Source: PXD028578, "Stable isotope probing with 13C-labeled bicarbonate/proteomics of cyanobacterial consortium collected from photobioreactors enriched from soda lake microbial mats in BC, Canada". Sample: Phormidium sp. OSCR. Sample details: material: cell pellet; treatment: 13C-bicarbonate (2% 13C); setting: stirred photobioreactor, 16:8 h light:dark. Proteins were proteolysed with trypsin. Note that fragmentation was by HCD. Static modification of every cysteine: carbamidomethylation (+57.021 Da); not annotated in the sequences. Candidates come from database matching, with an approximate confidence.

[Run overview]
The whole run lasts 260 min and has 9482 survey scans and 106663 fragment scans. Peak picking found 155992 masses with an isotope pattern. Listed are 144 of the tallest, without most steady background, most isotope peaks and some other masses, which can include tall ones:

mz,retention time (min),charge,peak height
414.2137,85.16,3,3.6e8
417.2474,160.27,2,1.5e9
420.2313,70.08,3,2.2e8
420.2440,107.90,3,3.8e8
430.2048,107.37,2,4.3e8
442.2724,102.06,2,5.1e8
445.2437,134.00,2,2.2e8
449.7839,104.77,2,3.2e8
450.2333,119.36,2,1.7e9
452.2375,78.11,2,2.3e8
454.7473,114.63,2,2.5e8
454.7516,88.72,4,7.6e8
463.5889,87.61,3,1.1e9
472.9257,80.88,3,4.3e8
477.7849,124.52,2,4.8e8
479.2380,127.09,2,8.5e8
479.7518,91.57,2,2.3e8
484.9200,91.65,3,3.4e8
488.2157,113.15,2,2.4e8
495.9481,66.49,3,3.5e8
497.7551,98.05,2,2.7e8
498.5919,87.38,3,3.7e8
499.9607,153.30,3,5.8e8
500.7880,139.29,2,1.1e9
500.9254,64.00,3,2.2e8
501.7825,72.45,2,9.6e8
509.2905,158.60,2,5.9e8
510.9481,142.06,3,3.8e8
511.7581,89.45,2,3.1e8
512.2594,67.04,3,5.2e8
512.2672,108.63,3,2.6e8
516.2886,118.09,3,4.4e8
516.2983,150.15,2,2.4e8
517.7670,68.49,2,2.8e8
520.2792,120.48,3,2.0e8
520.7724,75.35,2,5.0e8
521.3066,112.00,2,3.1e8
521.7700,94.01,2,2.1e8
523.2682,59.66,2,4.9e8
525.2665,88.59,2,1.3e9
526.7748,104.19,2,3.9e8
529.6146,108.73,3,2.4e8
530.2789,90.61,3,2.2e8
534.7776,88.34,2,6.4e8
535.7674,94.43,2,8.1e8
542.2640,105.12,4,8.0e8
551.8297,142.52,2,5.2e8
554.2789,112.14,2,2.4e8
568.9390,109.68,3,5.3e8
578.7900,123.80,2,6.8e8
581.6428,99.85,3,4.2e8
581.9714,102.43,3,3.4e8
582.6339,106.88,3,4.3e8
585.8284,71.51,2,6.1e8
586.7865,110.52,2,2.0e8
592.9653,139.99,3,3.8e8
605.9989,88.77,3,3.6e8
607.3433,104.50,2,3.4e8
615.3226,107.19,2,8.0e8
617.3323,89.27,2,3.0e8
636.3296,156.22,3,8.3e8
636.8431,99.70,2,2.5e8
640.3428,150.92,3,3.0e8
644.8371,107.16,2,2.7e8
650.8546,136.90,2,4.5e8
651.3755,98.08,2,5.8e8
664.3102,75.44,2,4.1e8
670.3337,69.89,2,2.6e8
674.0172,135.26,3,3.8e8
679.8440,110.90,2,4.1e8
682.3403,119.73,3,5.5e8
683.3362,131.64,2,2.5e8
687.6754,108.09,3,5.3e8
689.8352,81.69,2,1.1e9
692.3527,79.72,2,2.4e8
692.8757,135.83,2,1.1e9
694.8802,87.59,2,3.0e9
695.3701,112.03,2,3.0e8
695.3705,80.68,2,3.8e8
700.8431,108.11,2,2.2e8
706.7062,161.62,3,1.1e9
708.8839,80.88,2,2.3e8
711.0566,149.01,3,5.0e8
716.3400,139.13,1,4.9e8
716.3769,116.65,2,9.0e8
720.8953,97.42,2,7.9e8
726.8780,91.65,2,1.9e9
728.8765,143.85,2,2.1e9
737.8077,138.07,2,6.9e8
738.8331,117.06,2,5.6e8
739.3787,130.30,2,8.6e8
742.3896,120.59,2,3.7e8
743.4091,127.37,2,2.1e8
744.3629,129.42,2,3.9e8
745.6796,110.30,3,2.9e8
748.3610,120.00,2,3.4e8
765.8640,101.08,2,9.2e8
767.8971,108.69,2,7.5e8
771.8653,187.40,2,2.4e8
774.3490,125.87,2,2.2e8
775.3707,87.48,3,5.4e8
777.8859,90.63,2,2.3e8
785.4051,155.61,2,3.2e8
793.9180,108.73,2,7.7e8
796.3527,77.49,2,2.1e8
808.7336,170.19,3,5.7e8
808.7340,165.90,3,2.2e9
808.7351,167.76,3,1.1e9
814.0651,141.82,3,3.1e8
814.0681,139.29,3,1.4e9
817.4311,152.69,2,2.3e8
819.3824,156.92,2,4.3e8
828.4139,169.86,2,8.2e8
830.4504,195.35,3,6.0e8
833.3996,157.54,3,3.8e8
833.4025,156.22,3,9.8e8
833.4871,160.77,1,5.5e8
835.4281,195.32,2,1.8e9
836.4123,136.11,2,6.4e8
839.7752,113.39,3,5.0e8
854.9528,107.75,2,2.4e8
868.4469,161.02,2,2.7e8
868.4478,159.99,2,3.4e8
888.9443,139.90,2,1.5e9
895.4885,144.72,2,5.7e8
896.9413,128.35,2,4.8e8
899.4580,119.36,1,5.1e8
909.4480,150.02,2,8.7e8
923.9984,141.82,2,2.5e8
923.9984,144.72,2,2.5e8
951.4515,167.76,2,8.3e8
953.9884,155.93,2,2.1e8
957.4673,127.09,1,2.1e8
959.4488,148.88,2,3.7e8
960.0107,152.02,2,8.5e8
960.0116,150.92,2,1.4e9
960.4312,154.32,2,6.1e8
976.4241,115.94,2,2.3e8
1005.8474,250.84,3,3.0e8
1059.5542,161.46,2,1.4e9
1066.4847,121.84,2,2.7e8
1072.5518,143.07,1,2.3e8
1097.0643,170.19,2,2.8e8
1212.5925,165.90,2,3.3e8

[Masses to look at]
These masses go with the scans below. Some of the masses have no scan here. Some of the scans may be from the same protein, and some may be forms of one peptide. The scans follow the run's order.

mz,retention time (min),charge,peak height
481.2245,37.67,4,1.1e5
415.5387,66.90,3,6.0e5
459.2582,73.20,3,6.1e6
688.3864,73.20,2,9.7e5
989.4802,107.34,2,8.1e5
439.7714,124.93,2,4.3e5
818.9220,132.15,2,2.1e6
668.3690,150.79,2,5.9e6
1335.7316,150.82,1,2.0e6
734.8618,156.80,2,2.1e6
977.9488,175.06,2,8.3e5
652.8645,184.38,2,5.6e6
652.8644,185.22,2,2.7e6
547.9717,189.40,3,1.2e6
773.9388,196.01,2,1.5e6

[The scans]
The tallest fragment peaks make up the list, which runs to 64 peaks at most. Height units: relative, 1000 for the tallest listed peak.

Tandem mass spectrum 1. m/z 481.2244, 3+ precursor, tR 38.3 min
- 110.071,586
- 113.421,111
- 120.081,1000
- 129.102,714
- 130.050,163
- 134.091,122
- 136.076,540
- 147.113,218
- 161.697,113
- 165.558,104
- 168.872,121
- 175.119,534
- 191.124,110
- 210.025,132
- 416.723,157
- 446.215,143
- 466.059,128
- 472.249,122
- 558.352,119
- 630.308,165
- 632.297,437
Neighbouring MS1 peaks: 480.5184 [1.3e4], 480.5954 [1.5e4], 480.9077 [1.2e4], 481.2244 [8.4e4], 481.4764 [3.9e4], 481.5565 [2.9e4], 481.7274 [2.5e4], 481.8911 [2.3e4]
What each peak is: none
Candidate sequences: unknown

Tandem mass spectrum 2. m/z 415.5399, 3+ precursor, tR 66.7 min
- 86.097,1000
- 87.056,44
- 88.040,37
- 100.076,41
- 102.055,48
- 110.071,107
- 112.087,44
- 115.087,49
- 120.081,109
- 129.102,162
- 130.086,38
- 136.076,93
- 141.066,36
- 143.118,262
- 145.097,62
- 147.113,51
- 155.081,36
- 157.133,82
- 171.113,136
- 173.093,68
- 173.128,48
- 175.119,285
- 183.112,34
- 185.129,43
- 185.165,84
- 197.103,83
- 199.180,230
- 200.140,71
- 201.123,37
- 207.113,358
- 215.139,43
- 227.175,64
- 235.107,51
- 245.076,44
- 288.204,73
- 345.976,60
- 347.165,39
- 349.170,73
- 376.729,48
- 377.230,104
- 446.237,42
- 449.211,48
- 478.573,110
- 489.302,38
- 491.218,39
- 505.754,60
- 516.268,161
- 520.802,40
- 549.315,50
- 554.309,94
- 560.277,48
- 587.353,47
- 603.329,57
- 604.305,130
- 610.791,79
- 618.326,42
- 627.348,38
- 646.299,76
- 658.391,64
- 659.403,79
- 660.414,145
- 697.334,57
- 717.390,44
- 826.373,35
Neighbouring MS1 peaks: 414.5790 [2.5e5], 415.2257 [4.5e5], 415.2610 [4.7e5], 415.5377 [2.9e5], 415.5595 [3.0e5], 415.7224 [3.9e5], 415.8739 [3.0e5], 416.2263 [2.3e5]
What each peak is:
| m/z | ion |
|---|---|
| 175.119 | y1 |
| 347.165 | y3 |
| 446.237 | y4 |
| 560.277 | y5 |
| 697.334 | y6 |
| 349.170 | y6++ |
| 826.373 | y7 |
| 449.211 | y8++ |
| 505.754 | y9++ |
| 235.107 | b2 |
| 207.113 | a2 |
| 86.097 | imm L/I |
| 87.056 | imm N |
| 88.040 | imm D |
| 102.055 | imm E |
| 110.071 | imm H |
| 112.087 | imm R-NH3 |
| 120.081 | imm F |
Candidate sequences: {"SFLAEHNVGDR": "99%"}

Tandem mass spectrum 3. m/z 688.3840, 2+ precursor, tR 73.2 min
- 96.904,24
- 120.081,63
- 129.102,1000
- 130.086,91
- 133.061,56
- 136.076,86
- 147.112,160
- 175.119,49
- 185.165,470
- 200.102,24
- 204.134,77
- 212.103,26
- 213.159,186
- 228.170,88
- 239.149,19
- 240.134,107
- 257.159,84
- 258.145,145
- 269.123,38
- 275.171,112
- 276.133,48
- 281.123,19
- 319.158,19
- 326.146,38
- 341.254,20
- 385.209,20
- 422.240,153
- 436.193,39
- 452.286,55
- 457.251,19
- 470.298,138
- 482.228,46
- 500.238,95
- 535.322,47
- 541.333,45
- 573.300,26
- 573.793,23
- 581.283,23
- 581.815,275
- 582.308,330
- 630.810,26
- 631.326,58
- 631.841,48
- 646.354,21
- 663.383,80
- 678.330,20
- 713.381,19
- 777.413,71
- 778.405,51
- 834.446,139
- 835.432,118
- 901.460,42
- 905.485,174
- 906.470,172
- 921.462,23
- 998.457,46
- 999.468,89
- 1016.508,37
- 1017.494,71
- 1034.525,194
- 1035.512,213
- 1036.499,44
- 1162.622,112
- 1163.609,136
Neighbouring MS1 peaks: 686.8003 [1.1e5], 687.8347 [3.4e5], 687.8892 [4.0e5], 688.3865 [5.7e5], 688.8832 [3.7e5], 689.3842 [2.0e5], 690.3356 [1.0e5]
What each peak is:
| m/z | ion |
|---|---|
| 147.112 | y1 |
| 275.171 | y2 |
| 422.240 | y3 |
| 535.322 | y4 |
| 663.383 | y5 |
| 778.405 | y6 |
| 835.432 | y7 |
| 906.470 | y8 |
| 1035.512 | y9 |
| 1163.609 | y10 |
| 582.308 | y10++ |
| 631.841 | y11++ |
| 213.159 | b2 |
| 341.254 | b3 |
| 470.298 | b4 |
| 541.333 | b5 |
| 713.381 | b7 |
| 129.102 | y1-H2O |
| 130.086 | y1-NH3 |
| 257.159 | y2-H2O |
| 258.145 | y2-NH3 |
| 646.354 | y5-NH3 |
| 1017.494 | y9-H2O |
| 573.300 | y10-H2O++ |
| 573.793 | y10-NH3++ |
| 452.286 | b4-H2O |
| 185.165 | a2 |
| 228.170 | internal-VK |
| 276.133 | internal-FQ |
| 120.081 | imm F |
Candidate sequences: {"IVKEAGN[+0.9840]QLFQK": "98%"}

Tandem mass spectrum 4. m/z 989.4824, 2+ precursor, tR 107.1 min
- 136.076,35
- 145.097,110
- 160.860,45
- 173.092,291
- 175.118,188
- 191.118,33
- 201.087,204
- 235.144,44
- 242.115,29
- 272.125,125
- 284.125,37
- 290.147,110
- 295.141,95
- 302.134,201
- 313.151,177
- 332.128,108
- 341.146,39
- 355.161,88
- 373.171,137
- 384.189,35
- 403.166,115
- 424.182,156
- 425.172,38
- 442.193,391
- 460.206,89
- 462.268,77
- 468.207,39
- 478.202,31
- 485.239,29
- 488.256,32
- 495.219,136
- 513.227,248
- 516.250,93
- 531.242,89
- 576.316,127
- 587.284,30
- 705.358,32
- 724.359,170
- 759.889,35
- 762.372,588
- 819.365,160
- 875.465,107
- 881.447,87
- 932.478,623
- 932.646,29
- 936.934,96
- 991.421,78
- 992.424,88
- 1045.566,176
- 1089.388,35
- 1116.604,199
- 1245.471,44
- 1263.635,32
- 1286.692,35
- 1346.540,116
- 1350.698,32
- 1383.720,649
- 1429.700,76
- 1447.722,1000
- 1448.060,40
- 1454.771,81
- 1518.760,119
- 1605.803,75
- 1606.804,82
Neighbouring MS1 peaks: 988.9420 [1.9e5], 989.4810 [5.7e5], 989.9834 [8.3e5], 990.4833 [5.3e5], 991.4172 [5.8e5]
What each peak is:
| m/z | ion |
|---|---|
| 175.118 | y1 |
| 462.268 | y4 |
| 576.316 | y5 |
| 705.358 | y6 |
| 762.372 | y7 |
| 875.465 | y8 |
| 932.478 | y9 |
| 1045.566 | y10 |
| 1116.604 | y11 |
Candidate sequences: {"QGEASAPSMALGIGENSTVR via the M+3 peak": "45%", "Q[+0.9840]GEASAPSMALGIGENSTVR via the M+2 peak": "40%", "none of these": "15%"}

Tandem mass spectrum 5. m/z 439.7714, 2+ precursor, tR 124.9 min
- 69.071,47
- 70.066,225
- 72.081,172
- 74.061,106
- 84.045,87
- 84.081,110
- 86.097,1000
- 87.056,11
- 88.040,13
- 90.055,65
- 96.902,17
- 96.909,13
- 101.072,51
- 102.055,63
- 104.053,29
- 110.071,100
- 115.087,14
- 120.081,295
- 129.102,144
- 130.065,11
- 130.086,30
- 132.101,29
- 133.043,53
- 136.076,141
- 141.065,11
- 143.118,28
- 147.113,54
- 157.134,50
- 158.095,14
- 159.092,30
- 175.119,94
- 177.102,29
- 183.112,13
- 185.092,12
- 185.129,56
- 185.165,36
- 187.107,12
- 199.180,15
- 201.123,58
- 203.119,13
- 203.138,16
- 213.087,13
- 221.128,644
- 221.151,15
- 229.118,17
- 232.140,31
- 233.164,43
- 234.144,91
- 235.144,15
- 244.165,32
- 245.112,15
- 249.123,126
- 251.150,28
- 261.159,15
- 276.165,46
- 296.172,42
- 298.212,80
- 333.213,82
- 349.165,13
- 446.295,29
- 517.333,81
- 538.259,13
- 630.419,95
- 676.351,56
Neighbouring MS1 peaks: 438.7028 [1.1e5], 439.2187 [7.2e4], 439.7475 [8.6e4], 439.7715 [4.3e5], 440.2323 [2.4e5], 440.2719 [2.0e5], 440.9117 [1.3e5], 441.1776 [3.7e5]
What each peak is:
| m/z | ion |
|---|---|
| 147.113 | y1 |
| 234.144 | y2 |
| 333.213 | y3 |
| 446.295 | y4 |
| 517.333 | y5 |
| 630.419 | y6 |
| 249.123 | b2 |
| 129.102 | y1-H2O |
| 130.086 | y1-NH3 |
| 74.061 | a1 |
| 221.128 | a2 |
| 157.134 | internal-LA-CO |
| 185.129 | internal-LA |
| 187.107 | internal-VS |
| 233.164 | internal-FL-CO |
| 261.159 | internal-FL |
| 298.212 | internal-LAI |
| 72.081 | imm V |
| 84.081 | imm K-NH3 |
| 86.097 | imm L/I |
| 120.081 | imm F |
Candidate sequences: {"TFLAIVSK": "99%"}

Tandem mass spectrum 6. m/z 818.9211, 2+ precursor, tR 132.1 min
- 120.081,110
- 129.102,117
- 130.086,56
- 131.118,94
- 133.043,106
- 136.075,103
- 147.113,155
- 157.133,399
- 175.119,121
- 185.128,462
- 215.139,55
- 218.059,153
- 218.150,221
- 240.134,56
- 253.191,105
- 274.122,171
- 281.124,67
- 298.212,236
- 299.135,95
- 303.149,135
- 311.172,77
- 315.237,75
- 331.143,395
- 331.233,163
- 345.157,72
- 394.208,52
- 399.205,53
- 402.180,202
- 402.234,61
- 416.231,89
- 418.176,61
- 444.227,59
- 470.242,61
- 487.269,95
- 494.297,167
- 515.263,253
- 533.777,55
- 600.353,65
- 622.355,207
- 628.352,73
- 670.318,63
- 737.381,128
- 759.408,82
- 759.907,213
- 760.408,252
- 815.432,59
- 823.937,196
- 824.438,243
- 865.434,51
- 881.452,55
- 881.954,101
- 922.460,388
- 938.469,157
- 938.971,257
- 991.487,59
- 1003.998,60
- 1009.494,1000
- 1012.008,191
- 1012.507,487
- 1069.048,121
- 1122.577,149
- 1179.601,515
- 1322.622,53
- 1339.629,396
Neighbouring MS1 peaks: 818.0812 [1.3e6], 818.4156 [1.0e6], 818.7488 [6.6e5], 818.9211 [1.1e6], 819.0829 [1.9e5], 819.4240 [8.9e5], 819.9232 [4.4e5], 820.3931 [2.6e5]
What each peak is:
| m/z | ion |
|---|---|
| 147.113 | y1 |
| 218.150 | y2 |
| 331.233 | y3 |
| 494.297 | y4 |
| 622.355 | y6 |
| 737.381 | y7 |
| 865.434 | y8 |
| 922.460 | y9 |
| 1009.494 | y10 |
| 1122.577 | y11 |
| 1179.601 | y12 |
| 1339.629 | y13 |
| 670.318 | y13++ |
| 185.128 | b2 |
| 298.212 | b3 |
| 515.263 | b5 |
| 628.352 | b6 |
| 129.102 | y1-H2O |
| 130.086 | y1-NH3 |
| 991.487 | y10-H2O |
| 157.133 | a2 |
| 487.269 | a5 |
| 600.353 | a6 |
| 218.059 | internal-CG |
| 274.122 | internal-IC |
| 331.143 | internal-ICG |
| 418.176 | internal-CGIS |
| 444.227 | internal-LICG |
| 133.043 | imm C(cam) |
| 136.075 | imm Y |
Candidate sequences: {"ALICGISGQDGAYLAK": "99%"}

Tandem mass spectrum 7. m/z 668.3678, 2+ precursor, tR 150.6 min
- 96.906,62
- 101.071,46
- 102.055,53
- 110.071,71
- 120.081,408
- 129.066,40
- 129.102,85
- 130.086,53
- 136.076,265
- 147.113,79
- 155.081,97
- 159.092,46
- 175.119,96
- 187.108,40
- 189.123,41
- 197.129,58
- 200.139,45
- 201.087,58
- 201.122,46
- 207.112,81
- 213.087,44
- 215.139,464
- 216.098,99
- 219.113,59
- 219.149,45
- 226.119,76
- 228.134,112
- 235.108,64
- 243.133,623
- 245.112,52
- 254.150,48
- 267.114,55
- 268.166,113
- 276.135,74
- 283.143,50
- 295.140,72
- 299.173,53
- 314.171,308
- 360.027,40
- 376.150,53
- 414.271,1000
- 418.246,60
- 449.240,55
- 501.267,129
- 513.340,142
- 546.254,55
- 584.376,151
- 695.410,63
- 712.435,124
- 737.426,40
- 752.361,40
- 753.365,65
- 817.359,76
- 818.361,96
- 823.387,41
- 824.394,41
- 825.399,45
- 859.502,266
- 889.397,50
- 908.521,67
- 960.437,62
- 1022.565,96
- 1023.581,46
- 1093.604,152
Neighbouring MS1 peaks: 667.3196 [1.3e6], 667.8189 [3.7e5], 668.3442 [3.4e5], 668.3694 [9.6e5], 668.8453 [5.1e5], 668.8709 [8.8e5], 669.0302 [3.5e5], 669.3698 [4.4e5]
What each peak is:
| m/z | ion |
|---|---|
| 147.113 | y1 |
| 414.271 | y4 |
| 513.340 | y5 |
| 584.376 | y6 |
| 712.435 | y7 |
| 859.502 | y8 |
| 1022.565 | y9 |
| 1093.604 | y10 |
| 243.133 | b2 |
| 314.171 | b3 |
| 752.361 | b6 |
| 129.102 | y1-H2O |
| 130.086 | y1-NH3 |
| 695.410 | y7-NH3 |
| 215.139 | a2 |
| 155.081 | internal-PG |
| 197.129 | internal-VP |
| 201.087 | internal-EA |
| 207.112 | internal-AY-CO |
| 235.108 | internal-AY |
| 254.150 | internal-VPG |
| 268.166 | internal-AVP |
| 276.135 | internal-FQ |
| 299.173 | internal-QAV |
| 101.071 | imm Q |
| 102.055 | imm E |
| 120.081 | imm F |
| 136.076 | imm Y |
Candidate sequences: {"LEAYFQAVPGLK": "99%"}

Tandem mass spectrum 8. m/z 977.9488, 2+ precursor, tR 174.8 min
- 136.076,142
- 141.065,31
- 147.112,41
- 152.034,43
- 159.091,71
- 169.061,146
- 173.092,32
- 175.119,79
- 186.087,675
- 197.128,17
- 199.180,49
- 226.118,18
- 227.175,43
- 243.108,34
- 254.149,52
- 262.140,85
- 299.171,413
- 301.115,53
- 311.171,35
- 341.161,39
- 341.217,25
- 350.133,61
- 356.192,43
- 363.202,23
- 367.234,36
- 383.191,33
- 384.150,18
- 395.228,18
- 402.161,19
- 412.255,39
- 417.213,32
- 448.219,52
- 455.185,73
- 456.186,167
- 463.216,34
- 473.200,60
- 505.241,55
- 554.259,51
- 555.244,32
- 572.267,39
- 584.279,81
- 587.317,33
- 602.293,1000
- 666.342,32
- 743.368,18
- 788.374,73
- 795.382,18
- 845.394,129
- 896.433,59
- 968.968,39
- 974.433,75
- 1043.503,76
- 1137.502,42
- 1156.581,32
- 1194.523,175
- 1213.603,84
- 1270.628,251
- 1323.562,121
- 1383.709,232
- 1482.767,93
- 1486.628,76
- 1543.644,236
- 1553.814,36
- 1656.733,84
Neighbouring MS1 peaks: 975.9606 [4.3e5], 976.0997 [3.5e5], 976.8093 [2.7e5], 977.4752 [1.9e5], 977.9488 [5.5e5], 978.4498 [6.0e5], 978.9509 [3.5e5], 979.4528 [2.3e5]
What each peak is:
| m/z | ion |
|---|---|
| 147.112 | y1 |
| 262.140 | y2 |
| 448.219 | y3 |
| 505.241 | y4 |
| 602.293 | y5 |
| 788.374 | y6 |
| 845.394 | y7 |
| 974.433 | y8 |
| 1137.502 | y9 |
| 1194.523 | y10 |
| 1323.562 | y11 |
| 1486.628 | y12 |
| 1543.644 | y13 |
| 1656.733 | y14 |
| 186.087 | b2 |
| 299.171 | b3 |
| 412.255 | b4 |
| 584.279 | y5-H2O |
| 169.061 | b2-NH3 |
| 395.228 | b4-NH3 |
| 743.368 | b7-H2O |
| 199.180 | internal-IL-CO |
| 227.175 | internal-IL |
| 341.161 | internal-GWP |
| 350.133 | internal-GYE |
| 456.186 | internal-PGWD |
| 463.216 | internal-LGYE |
| 136.076 | imm Y |
| 159.091 | imm W |
Candidate sequences: {"GQILGYEGYEGWPGWDK": "99%"}

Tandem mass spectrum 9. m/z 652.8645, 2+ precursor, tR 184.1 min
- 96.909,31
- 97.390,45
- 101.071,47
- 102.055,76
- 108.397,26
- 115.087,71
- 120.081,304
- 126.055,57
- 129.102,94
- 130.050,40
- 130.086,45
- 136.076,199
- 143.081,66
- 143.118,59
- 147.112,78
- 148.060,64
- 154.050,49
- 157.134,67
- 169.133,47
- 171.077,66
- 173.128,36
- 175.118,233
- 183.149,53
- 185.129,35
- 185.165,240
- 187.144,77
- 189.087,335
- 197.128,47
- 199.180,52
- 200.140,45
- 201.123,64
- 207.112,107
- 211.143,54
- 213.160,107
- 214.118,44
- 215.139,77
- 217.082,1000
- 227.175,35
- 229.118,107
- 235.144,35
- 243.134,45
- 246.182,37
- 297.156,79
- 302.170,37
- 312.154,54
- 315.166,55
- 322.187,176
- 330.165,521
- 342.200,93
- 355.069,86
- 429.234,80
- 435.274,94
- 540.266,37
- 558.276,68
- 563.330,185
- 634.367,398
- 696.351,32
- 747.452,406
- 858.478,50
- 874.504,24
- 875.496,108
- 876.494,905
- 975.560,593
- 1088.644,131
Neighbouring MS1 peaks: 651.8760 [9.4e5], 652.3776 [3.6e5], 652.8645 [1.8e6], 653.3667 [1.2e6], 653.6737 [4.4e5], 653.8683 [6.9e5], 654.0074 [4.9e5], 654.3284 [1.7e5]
What each peak is:
| m/z | ion |
|---|---|
| 175.118 | y1 |
| 322.187 | y2 |
| 435.274 | y3 |
| 563.330 | y4 |
| 634.367 | y5 |
| 747.452 | y6 |
| 876.494 | y7 |
| 975.560 | y8 |
| 1088.644 | y9 |
| 217.082 | b2 |
| 330.165 | b3 |
| 429.234 | b4 |
| 558.276 | b5 |
| 858.478 | y7-H2O |
| 312.154 | b3-H2O |
| 540.266 | b5-H2O |
| 189.087 | a2 |
| 302.170 | a3 |
| 157.134 | internal-LA-CO |
| 185.129 | internal-LA |
| 185.165 | internal-IV-CO |
| 201.123 | internal-VE-CO |
| 213.160 | internal-IV |
| 215.139 | internal-EI-CO |
| 229.118 | internal-VE |
| 243.134 | internal-EI |
| 342.200 | internal-EIV |
| 101.071 | imm Q |
| 102.055 | imm E |
| 120.081 | imm F |
Candidate sequences: {"SEIVELAQIFR": "99%"}

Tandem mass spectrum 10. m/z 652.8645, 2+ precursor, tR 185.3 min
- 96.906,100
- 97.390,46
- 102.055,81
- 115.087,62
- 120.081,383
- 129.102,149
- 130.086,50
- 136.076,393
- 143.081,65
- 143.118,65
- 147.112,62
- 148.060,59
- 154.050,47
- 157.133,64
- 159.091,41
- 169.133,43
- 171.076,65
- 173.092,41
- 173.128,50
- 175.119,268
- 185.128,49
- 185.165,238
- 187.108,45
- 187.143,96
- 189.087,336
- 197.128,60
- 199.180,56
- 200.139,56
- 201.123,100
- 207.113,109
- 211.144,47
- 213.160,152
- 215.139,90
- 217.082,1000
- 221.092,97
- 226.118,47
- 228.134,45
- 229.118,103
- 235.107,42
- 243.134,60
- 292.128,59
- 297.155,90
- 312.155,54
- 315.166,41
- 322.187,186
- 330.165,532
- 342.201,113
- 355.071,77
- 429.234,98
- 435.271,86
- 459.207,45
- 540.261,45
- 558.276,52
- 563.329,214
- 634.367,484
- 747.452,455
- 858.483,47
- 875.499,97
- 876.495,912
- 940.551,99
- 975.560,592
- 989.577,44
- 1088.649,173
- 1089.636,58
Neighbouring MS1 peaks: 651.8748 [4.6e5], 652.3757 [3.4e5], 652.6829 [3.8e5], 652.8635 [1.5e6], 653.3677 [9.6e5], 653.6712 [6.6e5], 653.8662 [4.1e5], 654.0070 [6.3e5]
The same precursor as scan 9. The peaks in common include scan 9's y2, y3, y4, y5, y6, y7, y8 and y9.
What each peak is:
| m/z | ion |
|---|---|
| 175.119 | y1 |
| 322.187 | y2 |
| 435.271 | y3 |
| 563.329 | y4 |
| 634.367 | y5 |
| 747.452 | y6 |
| 876.495 | y7 |
| 975.560 | y8 |
| 1088.649 | y9 |
| 217.082 | b2 |
| 330.165 | b3 |
| 429.234 | b4 |
| 558.276 | b5 |
| 858.483 | y7-H2O |
| 312.155 | b3-H2O |
| 540.261 | b5-H2O |
| 189.087 | a2 |
| 157.133 | internal-LA-CO |
| 185.128 | internal-LA |
| 185.165 | internal-IV-CO |
| 201.123 | internal-VE-CO |
| 213.160 | internal-IV |
| 215.139 | internal-EI-CO |
| 229.118 | internal-VE |
| 243.134 | internal-EI |
| 342.201 | internal-EIV |
| 102.055 | imm E |
| 120.081 | imm F |
Candidate sequences: {"SEIVELAQIFR": "99%"}

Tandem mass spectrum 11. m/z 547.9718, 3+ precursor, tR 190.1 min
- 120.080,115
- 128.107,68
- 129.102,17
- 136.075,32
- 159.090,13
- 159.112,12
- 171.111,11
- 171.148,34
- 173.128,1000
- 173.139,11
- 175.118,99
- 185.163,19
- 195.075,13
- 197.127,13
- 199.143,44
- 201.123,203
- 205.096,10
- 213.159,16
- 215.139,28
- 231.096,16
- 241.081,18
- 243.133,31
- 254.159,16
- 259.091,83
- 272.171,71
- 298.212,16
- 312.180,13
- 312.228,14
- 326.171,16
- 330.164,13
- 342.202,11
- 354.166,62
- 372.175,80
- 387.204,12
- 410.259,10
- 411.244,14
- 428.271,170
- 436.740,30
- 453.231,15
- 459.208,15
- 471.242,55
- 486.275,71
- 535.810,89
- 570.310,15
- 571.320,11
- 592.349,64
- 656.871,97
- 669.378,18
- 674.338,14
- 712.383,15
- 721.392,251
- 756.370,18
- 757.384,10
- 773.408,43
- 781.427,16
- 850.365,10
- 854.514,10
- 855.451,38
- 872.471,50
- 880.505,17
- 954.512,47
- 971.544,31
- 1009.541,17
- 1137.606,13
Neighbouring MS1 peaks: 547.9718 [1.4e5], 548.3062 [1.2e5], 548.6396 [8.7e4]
What each peak is: none
Candidate sequences: no confident match

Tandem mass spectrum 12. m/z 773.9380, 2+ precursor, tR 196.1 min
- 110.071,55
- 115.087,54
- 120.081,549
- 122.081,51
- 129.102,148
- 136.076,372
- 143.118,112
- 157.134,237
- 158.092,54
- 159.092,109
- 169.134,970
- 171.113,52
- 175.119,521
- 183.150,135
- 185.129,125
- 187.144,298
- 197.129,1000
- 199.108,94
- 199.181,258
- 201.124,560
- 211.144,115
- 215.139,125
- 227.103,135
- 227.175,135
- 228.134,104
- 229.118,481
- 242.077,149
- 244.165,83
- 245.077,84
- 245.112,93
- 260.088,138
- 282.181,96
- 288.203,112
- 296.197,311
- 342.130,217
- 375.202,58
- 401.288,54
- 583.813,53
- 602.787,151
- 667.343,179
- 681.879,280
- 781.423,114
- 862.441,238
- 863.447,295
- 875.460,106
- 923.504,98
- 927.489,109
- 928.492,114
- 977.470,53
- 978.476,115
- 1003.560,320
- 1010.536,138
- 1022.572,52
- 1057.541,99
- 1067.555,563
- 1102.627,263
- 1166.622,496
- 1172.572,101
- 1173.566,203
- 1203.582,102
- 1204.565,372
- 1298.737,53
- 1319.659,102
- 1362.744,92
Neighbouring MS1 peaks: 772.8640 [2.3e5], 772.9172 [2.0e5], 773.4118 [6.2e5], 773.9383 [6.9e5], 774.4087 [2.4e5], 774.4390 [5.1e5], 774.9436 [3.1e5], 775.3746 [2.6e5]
What each peak is:
| m/z | ion |
|---|---|
| 175.119 | y1 |
| 288.203 | y2 |
| 401.288 | y3 |
| 923.504 | y7 |
| 1010.536 | y8 |
| 1067.555 | y9 |
| 1166.622 | y10 |
| 583.813 | y10++ |
| 1362.744 | y12 |
| 681.879 | y12++ |
| 185.129 | b2 |
| 282.181 | b3 |
| 158.092 | y1-NH3 |
| 1003.560 | y9-CH4SO |
| 1102.627 | y10-CH4SO |
| 157.134 | a2 |
| 296.197 | internal-PVV |
| 120.081 | imm F |
Candidate sequences: {"AIPVVGSFM[+15.9949]VELLR": "99%"}

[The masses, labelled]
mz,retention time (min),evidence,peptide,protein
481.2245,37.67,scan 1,unlabelled,-
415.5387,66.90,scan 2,SFLAEHNVGDR,-
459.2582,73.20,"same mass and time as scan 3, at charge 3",IVKEAGN[+0.9840]QLFQK,Allophycocyanin (A0A1U7JAT3)
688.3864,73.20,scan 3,IVKEAGN[+0.9840]QLFQK,Allophycocyanin (A0A1U7JAT3)
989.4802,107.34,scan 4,QGEASAPSMALGIGENSTVR via the M+3 peak (uncertain),-
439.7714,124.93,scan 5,TFLAIVSK,-
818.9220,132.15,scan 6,ALICGISGQDGAYLAK,-
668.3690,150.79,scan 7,LEAYFQAVPGLK,Pyruvate dehydrogenase (Acetyl-transferring) (K9VFJ4)
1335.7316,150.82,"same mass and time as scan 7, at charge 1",LEAYFQAVPGLK,Pyruvate dehydrogenase (Acetyl-transferring) (K9VFJ4)
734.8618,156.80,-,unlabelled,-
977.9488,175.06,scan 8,GQILGYEGYEGWPGWDK,-
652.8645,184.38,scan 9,SEIVELAQIFR,-
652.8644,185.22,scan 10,SEIVELAQIFR,-
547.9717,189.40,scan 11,unlabelled,-
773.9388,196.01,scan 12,AIPVVGSFM[+15.9949]VELLR,-